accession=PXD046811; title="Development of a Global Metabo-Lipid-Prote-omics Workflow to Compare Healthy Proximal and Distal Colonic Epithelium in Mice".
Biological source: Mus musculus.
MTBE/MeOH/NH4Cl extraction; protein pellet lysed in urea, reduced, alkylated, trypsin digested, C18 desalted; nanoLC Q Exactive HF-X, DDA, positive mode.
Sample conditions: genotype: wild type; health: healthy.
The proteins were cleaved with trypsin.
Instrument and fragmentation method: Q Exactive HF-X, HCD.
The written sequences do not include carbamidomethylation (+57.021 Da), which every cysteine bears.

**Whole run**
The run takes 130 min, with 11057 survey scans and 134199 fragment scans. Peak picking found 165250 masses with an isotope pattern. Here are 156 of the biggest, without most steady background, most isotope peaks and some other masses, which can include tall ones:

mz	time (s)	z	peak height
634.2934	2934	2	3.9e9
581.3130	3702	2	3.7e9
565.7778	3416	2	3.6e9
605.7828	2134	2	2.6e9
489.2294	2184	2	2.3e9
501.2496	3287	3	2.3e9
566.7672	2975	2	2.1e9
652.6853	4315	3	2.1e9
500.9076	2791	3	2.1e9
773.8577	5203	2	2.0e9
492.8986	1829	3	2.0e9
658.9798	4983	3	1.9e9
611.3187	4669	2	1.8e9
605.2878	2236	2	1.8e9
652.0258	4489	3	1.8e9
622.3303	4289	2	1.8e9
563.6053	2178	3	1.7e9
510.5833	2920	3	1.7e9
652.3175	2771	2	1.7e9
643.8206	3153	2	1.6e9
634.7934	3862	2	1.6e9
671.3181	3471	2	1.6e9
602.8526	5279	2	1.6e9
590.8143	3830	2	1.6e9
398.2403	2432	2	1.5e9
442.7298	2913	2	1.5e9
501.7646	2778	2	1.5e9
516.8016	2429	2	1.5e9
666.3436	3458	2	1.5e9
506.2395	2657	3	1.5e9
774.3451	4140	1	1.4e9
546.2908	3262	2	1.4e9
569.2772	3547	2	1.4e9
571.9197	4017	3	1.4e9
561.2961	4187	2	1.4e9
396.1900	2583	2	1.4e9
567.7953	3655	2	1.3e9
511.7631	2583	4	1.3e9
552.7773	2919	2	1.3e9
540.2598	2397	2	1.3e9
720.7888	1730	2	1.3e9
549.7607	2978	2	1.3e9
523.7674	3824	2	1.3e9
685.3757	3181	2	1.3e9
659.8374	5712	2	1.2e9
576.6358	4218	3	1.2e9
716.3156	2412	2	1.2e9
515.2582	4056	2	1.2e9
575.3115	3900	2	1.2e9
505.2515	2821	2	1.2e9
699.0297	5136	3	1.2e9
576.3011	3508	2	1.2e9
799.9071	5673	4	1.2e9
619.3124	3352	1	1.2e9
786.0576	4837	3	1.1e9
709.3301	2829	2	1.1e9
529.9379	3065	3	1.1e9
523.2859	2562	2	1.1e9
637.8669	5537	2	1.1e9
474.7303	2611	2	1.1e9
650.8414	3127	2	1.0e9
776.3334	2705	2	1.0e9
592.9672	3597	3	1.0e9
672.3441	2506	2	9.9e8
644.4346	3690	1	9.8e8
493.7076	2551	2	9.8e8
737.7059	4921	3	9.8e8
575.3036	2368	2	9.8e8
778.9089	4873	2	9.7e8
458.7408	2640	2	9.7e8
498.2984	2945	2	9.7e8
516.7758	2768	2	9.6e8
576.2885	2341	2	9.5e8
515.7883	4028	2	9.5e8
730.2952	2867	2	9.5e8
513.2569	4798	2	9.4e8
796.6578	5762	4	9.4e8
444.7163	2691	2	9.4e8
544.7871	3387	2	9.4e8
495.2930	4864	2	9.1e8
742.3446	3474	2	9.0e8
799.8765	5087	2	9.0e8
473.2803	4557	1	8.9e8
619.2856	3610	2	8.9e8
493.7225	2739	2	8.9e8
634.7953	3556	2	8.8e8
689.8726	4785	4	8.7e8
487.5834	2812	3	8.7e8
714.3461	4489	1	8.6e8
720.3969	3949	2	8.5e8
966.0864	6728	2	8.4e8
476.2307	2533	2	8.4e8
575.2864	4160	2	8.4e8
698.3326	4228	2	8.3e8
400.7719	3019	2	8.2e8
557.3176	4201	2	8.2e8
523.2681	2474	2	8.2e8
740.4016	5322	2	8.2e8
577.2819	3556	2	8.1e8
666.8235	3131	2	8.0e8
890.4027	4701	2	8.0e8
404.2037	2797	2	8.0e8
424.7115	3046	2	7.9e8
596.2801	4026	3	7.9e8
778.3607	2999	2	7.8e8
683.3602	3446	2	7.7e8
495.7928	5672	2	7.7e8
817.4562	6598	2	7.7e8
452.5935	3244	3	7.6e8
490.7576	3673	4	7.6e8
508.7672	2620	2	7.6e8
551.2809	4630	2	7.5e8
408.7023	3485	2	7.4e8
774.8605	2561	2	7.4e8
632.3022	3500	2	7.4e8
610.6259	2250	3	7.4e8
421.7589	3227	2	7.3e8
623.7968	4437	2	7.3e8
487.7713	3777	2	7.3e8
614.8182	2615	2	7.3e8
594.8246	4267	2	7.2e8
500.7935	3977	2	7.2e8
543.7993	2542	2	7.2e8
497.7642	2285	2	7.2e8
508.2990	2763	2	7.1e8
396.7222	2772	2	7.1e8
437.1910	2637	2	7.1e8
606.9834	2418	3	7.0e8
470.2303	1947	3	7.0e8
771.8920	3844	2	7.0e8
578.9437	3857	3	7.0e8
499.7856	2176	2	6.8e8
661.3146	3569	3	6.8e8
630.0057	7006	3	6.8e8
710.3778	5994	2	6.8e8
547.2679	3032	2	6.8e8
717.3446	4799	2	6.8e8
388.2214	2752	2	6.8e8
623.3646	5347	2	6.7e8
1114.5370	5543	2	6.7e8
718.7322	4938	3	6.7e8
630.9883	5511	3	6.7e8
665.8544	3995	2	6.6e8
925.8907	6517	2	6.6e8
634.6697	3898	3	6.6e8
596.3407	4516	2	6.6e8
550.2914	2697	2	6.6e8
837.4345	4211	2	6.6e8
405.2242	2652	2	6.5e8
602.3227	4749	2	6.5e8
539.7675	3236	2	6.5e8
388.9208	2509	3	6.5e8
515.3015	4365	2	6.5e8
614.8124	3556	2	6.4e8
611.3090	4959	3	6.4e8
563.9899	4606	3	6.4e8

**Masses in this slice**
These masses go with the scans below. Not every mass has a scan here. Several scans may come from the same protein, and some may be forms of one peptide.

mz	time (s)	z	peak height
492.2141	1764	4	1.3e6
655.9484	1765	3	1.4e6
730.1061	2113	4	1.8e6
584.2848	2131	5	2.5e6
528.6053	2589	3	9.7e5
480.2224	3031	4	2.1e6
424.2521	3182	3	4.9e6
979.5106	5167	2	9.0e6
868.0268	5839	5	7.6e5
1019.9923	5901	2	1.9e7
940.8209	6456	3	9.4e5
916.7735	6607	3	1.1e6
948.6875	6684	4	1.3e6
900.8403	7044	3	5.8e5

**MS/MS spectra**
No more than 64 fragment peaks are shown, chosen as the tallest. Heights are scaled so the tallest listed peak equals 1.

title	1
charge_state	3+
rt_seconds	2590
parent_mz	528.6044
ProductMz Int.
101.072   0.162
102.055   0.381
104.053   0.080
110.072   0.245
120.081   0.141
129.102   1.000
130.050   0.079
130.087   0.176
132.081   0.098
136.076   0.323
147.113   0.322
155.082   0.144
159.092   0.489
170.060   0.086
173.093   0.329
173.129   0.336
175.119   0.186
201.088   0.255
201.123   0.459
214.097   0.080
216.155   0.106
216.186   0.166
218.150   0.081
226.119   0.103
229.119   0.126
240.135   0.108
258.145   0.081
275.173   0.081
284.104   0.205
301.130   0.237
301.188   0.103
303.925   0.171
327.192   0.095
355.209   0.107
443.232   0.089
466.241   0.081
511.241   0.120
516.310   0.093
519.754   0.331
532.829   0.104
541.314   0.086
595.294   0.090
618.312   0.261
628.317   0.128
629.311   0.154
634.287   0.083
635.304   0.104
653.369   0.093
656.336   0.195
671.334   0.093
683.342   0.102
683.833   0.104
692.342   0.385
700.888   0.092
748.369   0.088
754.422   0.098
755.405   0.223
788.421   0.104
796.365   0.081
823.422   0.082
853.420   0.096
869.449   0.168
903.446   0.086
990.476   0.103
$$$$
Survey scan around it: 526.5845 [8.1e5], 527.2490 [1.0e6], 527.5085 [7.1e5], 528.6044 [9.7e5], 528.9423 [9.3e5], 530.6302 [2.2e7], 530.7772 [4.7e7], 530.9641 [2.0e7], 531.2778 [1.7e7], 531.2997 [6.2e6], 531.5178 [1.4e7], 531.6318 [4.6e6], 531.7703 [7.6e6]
ID: AKGHSLSDGLDEVQK
Estimated probability: 0.99
Source protein: Metaxin-2 (Mtx2, O88441)
Fragment annotation: 101.07 imm(Q); 102.06 imm(E); 110.07 imm(H); 120.08 b3-H2O++; 129.10 y1-H2O; 130.09 y1-NH3; 147.11 y1; 240.14 b3-NH3; 258.15 y2-NH3; 275.17 y2; 618.31 y5; 683.83 y13-H2O++; 748.37 y14-NH3++; 788.42 y7; 853.42 b9; 903.45 y8; 990.48 y9

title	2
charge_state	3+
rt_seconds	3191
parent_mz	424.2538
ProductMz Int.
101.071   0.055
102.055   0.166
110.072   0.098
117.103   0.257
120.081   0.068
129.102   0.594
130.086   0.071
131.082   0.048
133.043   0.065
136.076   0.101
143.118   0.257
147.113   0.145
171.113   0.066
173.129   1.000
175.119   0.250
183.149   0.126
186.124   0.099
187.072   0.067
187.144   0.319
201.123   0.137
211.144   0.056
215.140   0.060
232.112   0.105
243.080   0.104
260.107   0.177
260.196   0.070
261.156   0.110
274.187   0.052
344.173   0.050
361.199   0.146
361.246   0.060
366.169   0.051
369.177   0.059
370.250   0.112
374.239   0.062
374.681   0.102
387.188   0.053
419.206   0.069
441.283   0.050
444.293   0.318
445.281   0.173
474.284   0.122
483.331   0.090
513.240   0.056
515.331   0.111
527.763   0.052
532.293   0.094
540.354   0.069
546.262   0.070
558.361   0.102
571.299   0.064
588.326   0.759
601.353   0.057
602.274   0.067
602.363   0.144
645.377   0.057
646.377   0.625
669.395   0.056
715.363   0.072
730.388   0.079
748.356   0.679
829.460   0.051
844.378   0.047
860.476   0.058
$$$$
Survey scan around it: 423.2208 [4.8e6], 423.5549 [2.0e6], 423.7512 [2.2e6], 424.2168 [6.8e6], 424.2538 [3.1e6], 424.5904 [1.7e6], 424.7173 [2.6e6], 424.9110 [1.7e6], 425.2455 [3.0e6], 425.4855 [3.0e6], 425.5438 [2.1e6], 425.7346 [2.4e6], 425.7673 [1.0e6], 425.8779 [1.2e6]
ID: KAAVLGESAGLVR
Estimated probability: 0.90
Source protein: Inter-alpha-trypsin inhibitor heavy chain H1 (Itih1, Q61702)
Fragment annotation: 102.06 imm(E); 175.12 y1; 274.19 y2; 370.25 b4; 444.29 y4; 483.33 b5; 515.33 y5; 540.35 b6; 602.36 y6; 669.40 b7

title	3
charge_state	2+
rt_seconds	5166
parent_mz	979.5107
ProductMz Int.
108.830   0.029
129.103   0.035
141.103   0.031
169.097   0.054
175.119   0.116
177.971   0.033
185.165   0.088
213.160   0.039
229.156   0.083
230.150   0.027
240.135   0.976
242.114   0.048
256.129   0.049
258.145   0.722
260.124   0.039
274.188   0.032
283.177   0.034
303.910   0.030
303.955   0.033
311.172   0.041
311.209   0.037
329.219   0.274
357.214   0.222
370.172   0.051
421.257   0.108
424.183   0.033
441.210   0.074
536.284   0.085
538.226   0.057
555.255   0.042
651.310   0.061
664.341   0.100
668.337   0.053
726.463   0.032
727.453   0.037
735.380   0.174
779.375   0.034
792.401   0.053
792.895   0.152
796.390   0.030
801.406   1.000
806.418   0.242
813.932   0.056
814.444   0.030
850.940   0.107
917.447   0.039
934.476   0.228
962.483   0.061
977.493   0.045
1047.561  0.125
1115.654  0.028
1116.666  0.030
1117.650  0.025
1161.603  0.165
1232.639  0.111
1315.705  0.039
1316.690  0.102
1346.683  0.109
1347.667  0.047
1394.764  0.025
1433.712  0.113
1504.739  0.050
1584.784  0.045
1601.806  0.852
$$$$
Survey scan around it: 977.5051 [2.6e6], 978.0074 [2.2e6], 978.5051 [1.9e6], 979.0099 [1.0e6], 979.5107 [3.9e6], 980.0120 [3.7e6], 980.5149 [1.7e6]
ID: GSLVPASNANLQAAQDFVR
Estimated probability: 0.99
Source protein: Inter-alpha-trypsin inhibitor heavy chain H1 (Itih1, Q61702)
Fragment annotation: 141.10 int(PA-CO); 169.10 int(PA); 175.12 y1; 185.17 int(LV-CO); 213.16 int(LV); 230.15 a3; 240.14 b3-H2O; 256.13 int(PAS); 258.15 b3; 274.19 y2; 329.22 a4; 357.21 b4; 370.17 int(PASN); 421.26 y3; 441.21 int(PASNA); 536.28 y4; 555.26 int(PASNAN); 664.34 y5; 735.38 y6; 792.40 y15-H2O++; 792.90 y15-NH3++; 801.41 y15++; 806.42 y7; 850.94 y16++; 917.45 y8-NH3; 934.48 y8; 1047.56 y9; 1161.60 y10; 1232.64 y11; 1346.68 y12; 1433.71 y13; 1584.78 y15-NH3; 1601.81 y15

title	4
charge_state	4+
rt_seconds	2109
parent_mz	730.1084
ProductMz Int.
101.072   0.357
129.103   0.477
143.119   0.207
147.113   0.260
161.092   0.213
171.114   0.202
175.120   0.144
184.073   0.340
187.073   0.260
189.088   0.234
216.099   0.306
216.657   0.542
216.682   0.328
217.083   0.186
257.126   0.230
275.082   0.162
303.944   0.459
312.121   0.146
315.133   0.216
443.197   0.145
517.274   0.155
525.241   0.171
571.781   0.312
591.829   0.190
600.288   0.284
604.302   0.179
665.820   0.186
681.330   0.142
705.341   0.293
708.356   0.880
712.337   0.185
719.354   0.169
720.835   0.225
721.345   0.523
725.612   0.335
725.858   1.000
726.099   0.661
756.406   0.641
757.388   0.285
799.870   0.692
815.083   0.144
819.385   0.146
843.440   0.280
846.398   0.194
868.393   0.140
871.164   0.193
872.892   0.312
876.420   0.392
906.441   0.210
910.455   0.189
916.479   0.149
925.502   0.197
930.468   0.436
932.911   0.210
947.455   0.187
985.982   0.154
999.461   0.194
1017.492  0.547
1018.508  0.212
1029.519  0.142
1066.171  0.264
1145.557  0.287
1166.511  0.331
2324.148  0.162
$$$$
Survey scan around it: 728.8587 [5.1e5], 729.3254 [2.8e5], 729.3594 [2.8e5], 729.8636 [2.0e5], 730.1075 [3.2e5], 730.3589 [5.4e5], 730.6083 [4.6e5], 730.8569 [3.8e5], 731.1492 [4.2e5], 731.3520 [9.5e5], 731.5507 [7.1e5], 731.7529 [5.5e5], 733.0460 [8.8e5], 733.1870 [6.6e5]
ID: TSLARPVAEKEEGEKESEAGNTEEAQK
Estimated probability: 0.90
Source protein: Protein FAM114A2 (Fam114a2, Q8VE88)
Fragment annotation: 101.07 imm(Q); 129.10 y1-H2O; 147.11 y1; 161.09 a2; 189.09 b2; 591.83 b11++; 604.30 y5; 681.33 b19+++; 705.34 y6; 725.61 p-H2O++++; 725.86 p-NH3++++; 819.39 y7; 868.39 y16++; 876.42 y8; 910.46 y25+++; 925.50 b9; 932.91 y17++; 947.46 y9; 985.98 b18++

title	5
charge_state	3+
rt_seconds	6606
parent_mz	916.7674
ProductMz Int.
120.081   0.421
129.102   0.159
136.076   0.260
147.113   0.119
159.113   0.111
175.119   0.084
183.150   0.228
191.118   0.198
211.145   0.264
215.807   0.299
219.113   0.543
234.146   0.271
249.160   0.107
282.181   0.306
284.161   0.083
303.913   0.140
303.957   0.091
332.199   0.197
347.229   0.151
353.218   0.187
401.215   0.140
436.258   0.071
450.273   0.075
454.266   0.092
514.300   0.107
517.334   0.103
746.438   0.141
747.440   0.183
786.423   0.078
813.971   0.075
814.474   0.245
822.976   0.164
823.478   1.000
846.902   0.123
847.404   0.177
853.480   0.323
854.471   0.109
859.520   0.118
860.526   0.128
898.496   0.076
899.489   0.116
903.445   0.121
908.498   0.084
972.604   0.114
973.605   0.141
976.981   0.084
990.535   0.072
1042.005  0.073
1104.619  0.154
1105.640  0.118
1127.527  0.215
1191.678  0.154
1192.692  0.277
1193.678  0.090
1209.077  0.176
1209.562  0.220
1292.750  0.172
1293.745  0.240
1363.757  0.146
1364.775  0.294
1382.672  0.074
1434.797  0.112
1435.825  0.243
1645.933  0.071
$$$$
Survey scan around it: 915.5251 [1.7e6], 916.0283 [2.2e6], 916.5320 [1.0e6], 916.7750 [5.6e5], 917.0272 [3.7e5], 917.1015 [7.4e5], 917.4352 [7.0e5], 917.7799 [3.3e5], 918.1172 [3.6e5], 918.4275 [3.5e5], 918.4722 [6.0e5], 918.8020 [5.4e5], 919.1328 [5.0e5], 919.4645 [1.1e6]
ID: FAIYGDEFIFYDYNHPLELPER
Estimated probability: 0.90
Source protein: EEF1A lysine methyltransferase 1 (Eef1akmt1, Q9CY45)
Fragment annotation: 120.08 imm(F); 136.08 imm(Y); 175.12 y1; 191.12 a2; 219.11 b2; 332.20 b3; 401.22 y3; 514.30 y4; 846.90 y13++; 847.40 y13++ M+1; 853.48 y7; 903.45 y14++; 976.98 y15++; 990.54 y8; 1127.53 y18++; 1382.67 y11
Another precursor seems to contribute: SVPLAATSMLITQGLISK (2+, m/z 915.53): 147.11 y1; 234.15 y2; 284.16 b3; 347.23 y3; 517.33 y5; 746.44 y7; 859.52 y8; 972.60 y9

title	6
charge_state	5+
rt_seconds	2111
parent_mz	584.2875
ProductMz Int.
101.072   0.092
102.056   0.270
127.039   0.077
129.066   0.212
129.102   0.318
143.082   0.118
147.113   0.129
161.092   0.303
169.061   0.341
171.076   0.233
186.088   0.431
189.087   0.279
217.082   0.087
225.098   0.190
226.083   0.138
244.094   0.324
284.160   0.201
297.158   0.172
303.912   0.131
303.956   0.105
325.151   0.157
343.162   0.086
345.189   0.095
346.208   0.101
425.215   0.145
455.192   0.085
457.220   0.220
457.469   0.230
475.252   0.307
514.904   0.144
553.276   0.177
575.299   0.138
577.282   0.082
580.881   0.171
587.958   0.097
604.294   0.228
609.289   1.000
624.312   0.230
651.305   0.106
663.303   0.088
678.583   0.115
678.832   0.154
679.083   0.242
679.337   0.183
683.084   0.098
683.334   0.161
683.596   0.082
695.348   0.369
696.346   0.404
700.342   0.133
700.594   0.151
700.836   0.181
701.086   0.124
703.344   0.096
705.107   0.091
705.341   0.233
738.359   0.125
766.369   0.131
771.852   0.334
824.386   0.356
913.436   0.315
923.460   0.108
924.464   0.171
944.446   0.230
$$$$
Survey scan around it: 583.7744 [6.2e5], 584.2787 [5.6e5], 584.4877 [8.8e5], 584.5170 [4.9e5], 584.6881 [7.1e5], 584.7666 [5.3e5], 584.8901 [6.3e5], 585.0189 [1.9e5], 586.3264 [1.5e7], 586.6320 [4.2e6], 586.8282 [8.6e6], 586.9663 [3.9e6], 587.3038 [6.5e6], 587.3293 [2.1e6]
Same neutral mass as scan 4, at another charge and at about the same time. The peaks in common include that scan's b2, y1, y5 and y6.
ID: TSLARPVAEKEEGEKESEAGNTEEAQK
Estimated probability: 0.90
Source protein: Protein FAM114A2 (Fam114a2, Q8VE88)
Fragment annotation: 101.07 imm(Q); 102.06 imm(E); 129.10 y1-H2O; 147.11 y1; 161.09 a2; 171.08 b2-H2O; 189.09 b2; 284.16 b3-H2O; 346.21 y3; 475.25 y4; 580.88 p-NH3^5; 604.29 y5; 700.34 b20+++; 705.34 y6; 738.36 b21+++

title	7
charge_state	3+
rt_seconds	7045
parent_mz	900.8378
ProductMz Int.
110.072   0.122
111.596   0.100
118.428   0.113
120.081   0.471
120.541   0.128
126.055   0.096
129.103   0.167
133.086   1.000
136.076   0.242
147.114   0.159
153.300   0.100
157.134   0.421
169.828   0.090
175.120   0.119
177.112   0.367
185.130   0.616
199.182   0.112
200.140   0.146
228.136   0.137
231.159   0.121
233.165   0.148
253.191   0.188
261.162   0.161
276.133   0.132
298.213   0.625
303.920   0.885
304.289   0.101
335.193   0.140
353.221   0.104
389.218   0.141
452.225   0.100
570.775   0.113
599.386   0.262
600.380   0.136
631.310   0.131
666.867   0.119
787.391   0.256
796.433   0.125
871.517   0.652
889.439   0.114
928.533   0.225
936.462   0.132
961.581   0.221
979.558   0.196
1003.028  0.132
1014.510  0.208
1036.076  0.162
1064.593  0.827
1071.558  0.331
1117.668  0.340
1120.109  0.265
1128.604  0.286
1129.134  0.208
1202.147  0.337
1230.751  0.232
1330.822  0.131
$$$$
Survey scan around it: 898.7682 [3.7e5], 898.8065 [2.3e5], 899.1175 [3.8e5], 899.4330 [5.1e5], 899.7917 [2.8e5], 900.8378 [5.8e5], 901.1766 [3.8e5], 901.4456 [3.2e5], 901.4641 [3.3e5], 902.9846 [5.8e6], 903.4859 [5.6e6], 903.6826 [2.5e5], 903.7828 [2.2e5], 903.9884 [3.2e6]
ID: AIIFQGNTNPTDVVLGVFSKPLITR
Estimated probability: 0.90
Source protein: Neuropilin-1 (Nrp1, P97333)
Fragment annotation: 120.08 imm(F); 157.13 a2; 175.12 y1; 185.13 b2; 276.13 int(FQ); 298.21 b3; 389.22 int(IFQ); 599.39 y5; 871.52 y16++; 928.53 y17++; 961.58 y8; 1036.08 y19++; 1064.59 y20++; 1117.67 y10; 1120.11 y21-NH3++; 1128.60 y21++; 1202.15 y22++; 1230.75 y11

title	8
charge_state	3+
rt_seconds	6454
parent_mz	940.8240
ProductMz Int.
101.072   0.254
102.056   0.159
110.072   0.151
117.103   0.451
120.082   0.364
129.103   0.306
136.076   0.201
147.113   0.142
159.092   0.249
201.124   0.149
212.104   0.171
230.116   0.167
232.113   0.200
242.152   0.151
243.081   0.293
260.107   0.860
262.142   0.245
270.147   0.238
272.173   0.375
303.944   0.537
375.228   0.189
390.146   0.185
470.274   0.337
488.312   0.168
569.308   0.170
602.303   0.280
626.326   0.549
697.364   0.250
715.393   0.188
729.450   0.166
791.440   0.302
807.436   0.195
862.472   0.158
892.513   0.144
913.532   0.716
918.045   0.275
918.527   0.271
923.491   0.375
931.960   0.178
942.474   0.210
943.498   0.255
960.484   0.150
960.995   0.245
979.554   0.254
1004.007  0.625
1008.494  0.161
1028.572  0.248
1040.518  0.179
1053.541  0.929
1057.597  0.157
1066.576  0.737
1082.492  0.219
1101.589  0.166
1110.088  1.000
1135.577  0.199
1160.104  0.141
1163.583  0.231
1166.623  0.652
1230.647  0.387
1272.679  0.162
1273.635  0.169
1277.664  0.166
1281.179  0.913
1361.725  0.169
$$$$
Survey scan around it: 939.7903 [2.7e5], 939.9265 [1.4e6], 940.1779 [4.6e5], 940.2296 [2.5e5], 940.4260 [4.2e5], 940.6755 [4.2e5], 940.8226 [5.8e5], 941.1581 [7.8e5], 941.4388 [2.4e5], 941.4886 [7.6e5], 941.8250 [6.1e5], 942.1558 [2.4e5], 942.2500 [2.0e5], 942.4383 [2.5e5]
ID: VCTQLLVSRPDEENISSYLQLLDK
Estimated probability: 0.99
Source protein: Protein Smaug homolog 1 (Samd4a, Q8CBY1)
Fragment annotation: 101.07 imm(Q); 102.06 imm(E); 129.10 y1-H2O; 136.08 imm(Y); 147.11 y1; 201.12 int(IS); 212.10 int(TQ-H2O); 230.12 int(TQ); 232.11 a2; 242.15 int(QL); 260.11 b2; 262.14 y2; 375.23 y3; 390.15 int(CTQ); 488.31 y4; 569.31 b10-NH3++; 602.30 b5; 626.33 b11-H2O++; 697.36 b6-H2O; 715.39 b6; 729.45 y6; 892.51 y7; 960.48 y16++; 979.55 y8; 1004.01 y17++; 1053.54 y18++; 1057.60 b9; 1066.58 y9; 1101.59 y19-NH3++; 1110.09 y19++; 1166.62 y20++; 1230.65 y21++; 1272.68 y22-NH3++; 1281.18 y22++

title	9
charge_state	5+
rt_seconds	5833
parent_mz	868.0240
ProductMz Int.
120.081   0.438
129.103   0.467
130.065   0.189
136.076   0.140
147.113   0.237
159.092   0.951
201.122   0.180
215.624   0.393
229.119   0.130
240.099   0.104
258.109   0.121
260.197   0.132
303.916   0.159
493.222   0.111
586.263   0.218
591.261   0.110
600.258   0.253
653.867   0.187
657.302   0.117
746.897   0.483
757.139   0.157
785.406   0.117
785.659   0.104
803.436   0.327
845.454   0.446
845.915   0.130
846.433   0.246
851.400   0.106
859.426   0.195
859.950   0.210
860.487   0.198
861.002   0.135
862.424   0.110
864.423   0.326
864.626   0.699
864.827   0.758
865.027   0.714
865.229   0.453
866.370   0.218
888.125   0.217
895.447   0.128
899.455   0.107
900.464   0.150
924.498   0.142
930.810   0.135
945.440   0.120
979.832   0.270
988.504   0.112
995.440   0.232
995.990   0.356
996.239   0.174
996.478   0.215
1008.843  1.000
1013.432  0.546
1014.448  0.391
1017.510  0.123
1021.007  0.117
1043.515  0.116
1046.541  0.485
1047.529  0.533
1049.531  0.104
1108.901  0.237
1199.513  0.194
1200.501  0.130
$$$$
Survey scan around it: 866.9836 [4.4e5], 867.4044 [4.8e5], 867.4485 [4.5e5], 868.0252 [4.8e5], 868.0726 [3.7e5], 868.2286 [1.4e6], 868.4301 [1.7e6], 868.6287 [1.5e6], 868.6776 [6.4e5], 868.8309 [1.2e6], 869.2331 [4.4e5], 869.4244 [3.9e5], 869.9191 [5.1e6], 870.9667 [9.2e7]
ID: EQVHEDQFWLSFEGRPMEDKELLGEYGLKPQCTVIK
Estimated probability: 0.90
Source protein: Ubiquitin-like protein ISG15 (Isg15, Q64339)
Fragment annotation: 120.08 imm(F); 129.10 y1-H2O; 136.08 imm(Y); 147.11 y1; 159.09 imm(W); 201.12 int(LS); 240.10 b2-H2O; 258.11 b2; 260.20 y2; 586.26 int(PQCTV); 591.26 b9-H2O++; 600.26 b9++; 653.87 y11++; 746.90 y13++; 803.44 y14++; 845.45 y7; 864.42 p-H2O^5; 864.63 p-NH3^5; 864.83 p-NH3^5 M+1; 865.03 p-NH3^5 M+2; 865.23 p-NH3^5 M+3; 866.37 b7; 924.50 y16++; 930.81 y24+++; 979.83 y25+++; 1008.84 y26+++; 1013.43 b8; 1046.54 y27+++; 1199.51 b9

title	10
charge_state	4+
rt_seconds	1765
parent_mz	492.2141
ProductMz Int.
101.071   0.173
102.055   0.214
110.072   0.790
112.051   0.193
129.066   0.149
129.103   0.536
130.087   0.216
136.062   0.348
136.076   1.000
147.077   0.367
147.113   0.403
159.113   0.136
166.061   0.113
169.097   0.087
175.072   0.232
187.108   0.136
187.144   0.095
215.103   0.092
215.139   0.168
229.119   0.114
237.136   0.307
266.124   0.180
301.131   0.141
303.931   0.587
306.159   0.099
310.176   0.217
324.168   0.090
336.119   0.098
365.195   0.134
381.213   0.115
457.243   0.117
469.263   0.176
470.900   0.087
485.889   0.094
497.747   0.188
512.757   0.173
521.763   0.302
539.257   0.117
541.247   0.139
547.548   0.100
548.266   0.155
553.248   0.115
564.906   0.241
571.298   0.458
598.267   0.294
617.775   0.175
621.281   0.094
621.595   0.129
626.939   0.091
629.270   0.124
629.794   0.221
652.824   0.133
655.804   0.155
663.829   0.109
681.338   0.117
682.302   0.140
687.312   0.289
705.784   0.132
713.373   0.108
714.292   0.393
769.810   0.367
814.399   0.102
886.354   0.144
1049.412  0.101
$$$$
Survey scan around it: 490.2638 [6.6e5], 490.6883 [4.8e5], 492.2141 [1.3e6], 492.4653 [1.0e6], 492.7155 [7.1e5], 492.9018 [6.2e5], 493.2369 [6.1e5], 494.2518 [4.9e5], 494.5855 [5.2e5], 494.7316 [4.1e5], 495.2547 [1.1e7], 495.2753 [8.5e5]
ID: SSVHQPGSHYCQGCAYK
Estimated probability: 0.99
Source protein: Cysteine-rich PDZ-binding protein (Cript, O70333)
Fragment annotation: 101.07 imm(Q); 110.07 imm(H); 129.10 y1-H2O; 130.09 y1-NH3; 136.08 imm(Y); 147.08 a2; 147.11 y1; 175.07 b2; 306.16 int(SVH-H2O); 310.18 y2; 324.17 int(SVH); 365.20 int(VHQ); 381.21 y3; 539.26 b5; 541.25 y4; 564.91 y14+++; 598.27 y5; 626.94 y16+++; 705.78 y12-NH3++; 714.29 y12++; 769.81 y13-NH3++; 886.35 y7; 1049.41 y8

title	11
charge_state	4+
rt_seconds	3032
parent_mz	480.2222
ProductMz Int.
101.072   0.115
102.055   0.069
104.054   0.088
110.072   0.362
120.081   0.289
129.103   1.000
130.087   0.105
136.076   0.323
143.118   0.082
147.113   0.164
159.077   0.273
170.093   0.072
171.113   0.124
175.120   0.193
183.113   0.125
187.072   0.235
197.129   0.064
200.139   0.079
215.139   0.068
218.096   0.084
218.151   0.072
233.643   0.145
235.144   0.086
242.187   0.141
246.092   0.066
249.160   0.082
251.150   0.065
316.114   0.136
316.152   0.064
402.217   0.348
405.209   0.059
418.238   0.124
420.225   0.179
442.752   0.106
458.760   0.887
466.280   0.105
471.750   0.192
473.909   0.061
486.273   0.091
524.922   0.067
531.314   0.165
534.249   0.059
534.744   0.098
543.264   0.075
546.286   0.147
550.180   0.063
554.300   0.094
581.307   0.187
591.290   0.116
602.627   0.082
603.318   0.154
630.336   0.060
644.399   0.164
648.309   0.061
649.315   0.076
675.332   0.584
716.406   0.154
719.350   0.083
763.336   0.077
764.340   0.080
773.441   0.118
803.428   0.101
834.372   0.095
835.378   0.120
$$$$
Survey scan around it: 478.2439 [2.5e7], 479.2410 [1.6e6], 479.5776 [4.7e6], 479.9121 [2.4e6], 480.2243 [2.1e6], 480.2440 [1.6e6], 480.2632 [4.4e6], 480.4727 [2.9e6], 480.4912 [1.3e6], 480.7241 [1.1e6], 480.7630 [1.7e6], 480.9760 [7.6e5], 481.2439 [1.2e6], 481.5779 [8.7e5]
ID: DCHHLGIQN[+0.9840]NFDYKR
Estimated probability: 0.35
Other possibilities: DCHHLGIQNN[+0.9840]FDYKR - 0.20
Source protein: Deoxynucleoside triphosphate triphosphohydrolase SAMHD1 (Samhd1, Q60710), if the peptide is right
Fragment annotation (first sequence): 101.07 imm(Q); 110.07 imm(H); 120.08 imm(F); 136.08 imm(Y); 175.12 y1; 233.64 y3++; 466.28 y3; 534.25 y8-H2O++; 534.74 y8-NH3++; 550.18 b4; 581.31 y4; 591.29 y9-NH3++

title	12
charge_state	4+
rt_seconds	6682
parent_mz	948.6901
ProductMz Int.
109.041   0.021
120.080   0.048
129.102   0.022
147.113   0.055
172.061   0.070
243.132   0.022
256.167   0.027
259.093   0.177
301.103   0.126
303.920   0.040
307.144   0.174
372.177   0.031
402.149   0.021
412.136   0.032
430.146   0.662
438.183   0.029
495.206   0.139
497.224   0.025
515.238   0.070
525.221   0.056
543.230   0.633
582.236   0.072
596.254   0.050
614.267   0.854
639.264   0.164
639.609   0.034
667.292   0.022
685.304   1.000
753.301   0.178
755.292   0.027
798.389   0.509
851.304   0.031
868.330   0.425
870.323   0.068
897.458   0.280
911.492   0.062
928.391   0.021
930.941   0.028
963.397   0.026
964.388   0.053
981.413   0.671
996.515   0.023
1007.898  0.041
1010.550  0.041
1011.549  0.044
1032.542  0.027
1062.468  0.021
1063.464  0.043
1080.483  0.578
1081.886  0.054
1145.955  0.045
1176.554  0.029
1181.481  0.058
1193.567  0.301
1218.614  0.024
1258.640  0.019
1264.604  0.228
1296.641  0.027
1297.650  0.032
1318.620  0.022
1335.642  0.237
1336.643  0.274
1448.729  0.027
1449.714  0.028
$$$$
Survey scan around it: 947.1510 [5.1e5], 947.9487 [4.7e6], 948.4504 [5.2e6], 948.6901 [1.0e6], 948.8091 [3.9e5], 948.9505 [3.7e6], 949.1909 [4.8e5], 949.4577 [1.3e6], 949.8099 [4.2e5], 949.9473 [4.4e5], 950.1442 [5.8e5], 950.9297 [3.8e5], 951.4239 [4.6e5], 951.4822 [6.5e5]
ID: LELEQLKEVFSLAEFCEEEEEERQGDDNFTK via the M+1 peak
Estimated probability: 0.60
Source protein: Protein FAM114A2 (Fam114a2, Q8VE88), if the peptide is right
Fragment annotation: 120.08 imm(F); 129.10 y1-H2O; 147.11 y1; 243.13 b2; 1007.90 y16++; 1063.46 y9-NH3; 1145.96 y18++; 1181.48 y19++

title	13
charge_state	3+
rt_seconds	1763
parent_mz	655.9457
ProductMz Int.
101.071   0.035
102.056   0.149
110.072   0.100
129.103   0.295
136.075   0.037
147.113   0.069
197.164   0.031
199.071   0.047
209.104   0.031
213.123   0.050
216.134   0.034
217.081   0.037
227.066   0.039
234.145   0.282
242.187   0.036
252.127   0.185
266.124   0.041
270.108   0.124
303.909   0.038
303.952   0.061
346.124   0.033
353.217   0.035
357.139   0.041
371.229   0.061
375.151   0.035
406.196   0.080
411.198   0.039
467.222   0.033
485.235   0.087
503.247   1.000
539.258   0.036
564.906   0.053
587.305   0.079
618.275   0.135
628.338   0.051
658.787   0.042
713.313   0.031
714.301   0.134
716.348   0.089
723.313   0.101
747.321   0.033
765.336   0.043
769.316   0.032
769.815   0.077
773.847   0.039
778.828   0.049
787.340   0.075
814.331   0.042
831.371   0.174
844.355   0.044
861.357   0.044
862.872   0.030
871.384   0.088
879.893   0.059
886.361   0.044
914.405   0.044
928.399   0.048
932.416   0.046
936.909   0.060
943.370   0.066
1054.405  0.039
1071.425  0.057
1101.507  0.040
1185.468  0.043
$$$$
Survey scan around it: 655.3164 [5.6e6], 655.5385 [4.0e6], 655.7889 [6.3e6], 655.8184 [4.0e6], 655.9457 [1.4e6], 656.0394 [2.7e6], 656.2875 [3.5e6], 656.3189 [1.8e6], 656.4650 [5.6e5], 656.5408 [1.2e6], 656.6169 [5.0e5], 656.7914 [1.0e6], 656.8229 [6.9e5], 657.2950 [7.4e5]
The same neutral mass as scan 10, at another charge and at about the same time. Recurring here: that scan's b5, y1, y7, y12++ and y14+++.
ID: SSVHQPGSHYCQGCAYK
Estimated probability: 0.90
Source protein: Cysteine-rich PDZ-binding protein (Cript, O70333)
Fragment annotation: 101.07 imm(Q); 110.07 imm(H); 129.10 y1-H2O; 136.08 imm(Y); 147.11 y1; 411.20 b4; 539.26 b5; 564.91 y14+++; 713.31 b13++; 714.30 y12++; 769.32 y13-H2O++; 769.82 y13-NH3++; 886.36 y7

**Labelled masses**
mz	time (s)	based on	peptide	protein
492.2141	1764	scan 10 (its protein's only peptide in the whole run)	SSVHQPGSHYCQGCAYK	Cript (rests on one peptide)
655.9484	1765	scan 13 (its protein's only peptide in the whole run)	SSVHQPGSHYCQGCAYK	Cript (rests on one peptide)
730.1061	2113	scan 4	TSLARPVAEKEEGEKESEAGNTEEAQK	Fam114a2
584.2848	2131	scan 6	TSLARPVAEKEEGEKESEAGNTEEAQK	Fam114a2
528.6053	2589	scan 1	AKGHSLSDGLDEVQK	Mtx2
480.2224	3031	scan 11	DCHHLGIQN[+0.9840]NFDYKR (only a guess)	Samhd1, if the peptide is right
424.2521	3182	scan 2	KAAVLGESAGLVR	Itih1
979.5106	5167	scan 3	GSLVPASNANLQAAQDFVR	Itih1
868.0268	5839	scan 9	EQVHEDQFWLSFEGRPMEDKELLGEYGLKPQCTVIK	Isg15
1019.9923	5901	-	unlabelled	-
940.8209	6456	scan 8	VCTQLLVSRPDEENISSYLQLLDK	Samd4a
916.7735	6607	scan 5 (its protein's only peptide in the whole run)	FAIYGDEFIFYDYNHPLELPER	Eef1akmt1 (rests on one peptide)
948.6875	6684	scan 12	LELEQLKEVFSLAEFCEEEEEERQGDDNFTK via the M+1 peak (uncertain)	Fam114a2, if the peptide is right
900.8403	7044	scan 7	AIIFQGNTNPTDVVLGVFSKPLITR	Nrp1

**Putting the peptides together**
- Scans 2 and 3: 2 peptides of Inter-alpha-trypsin inhibitor heavy chain H1 (Itih1, Q61702). These scans cover residues 122-134 and 339-357 of its 907 residues.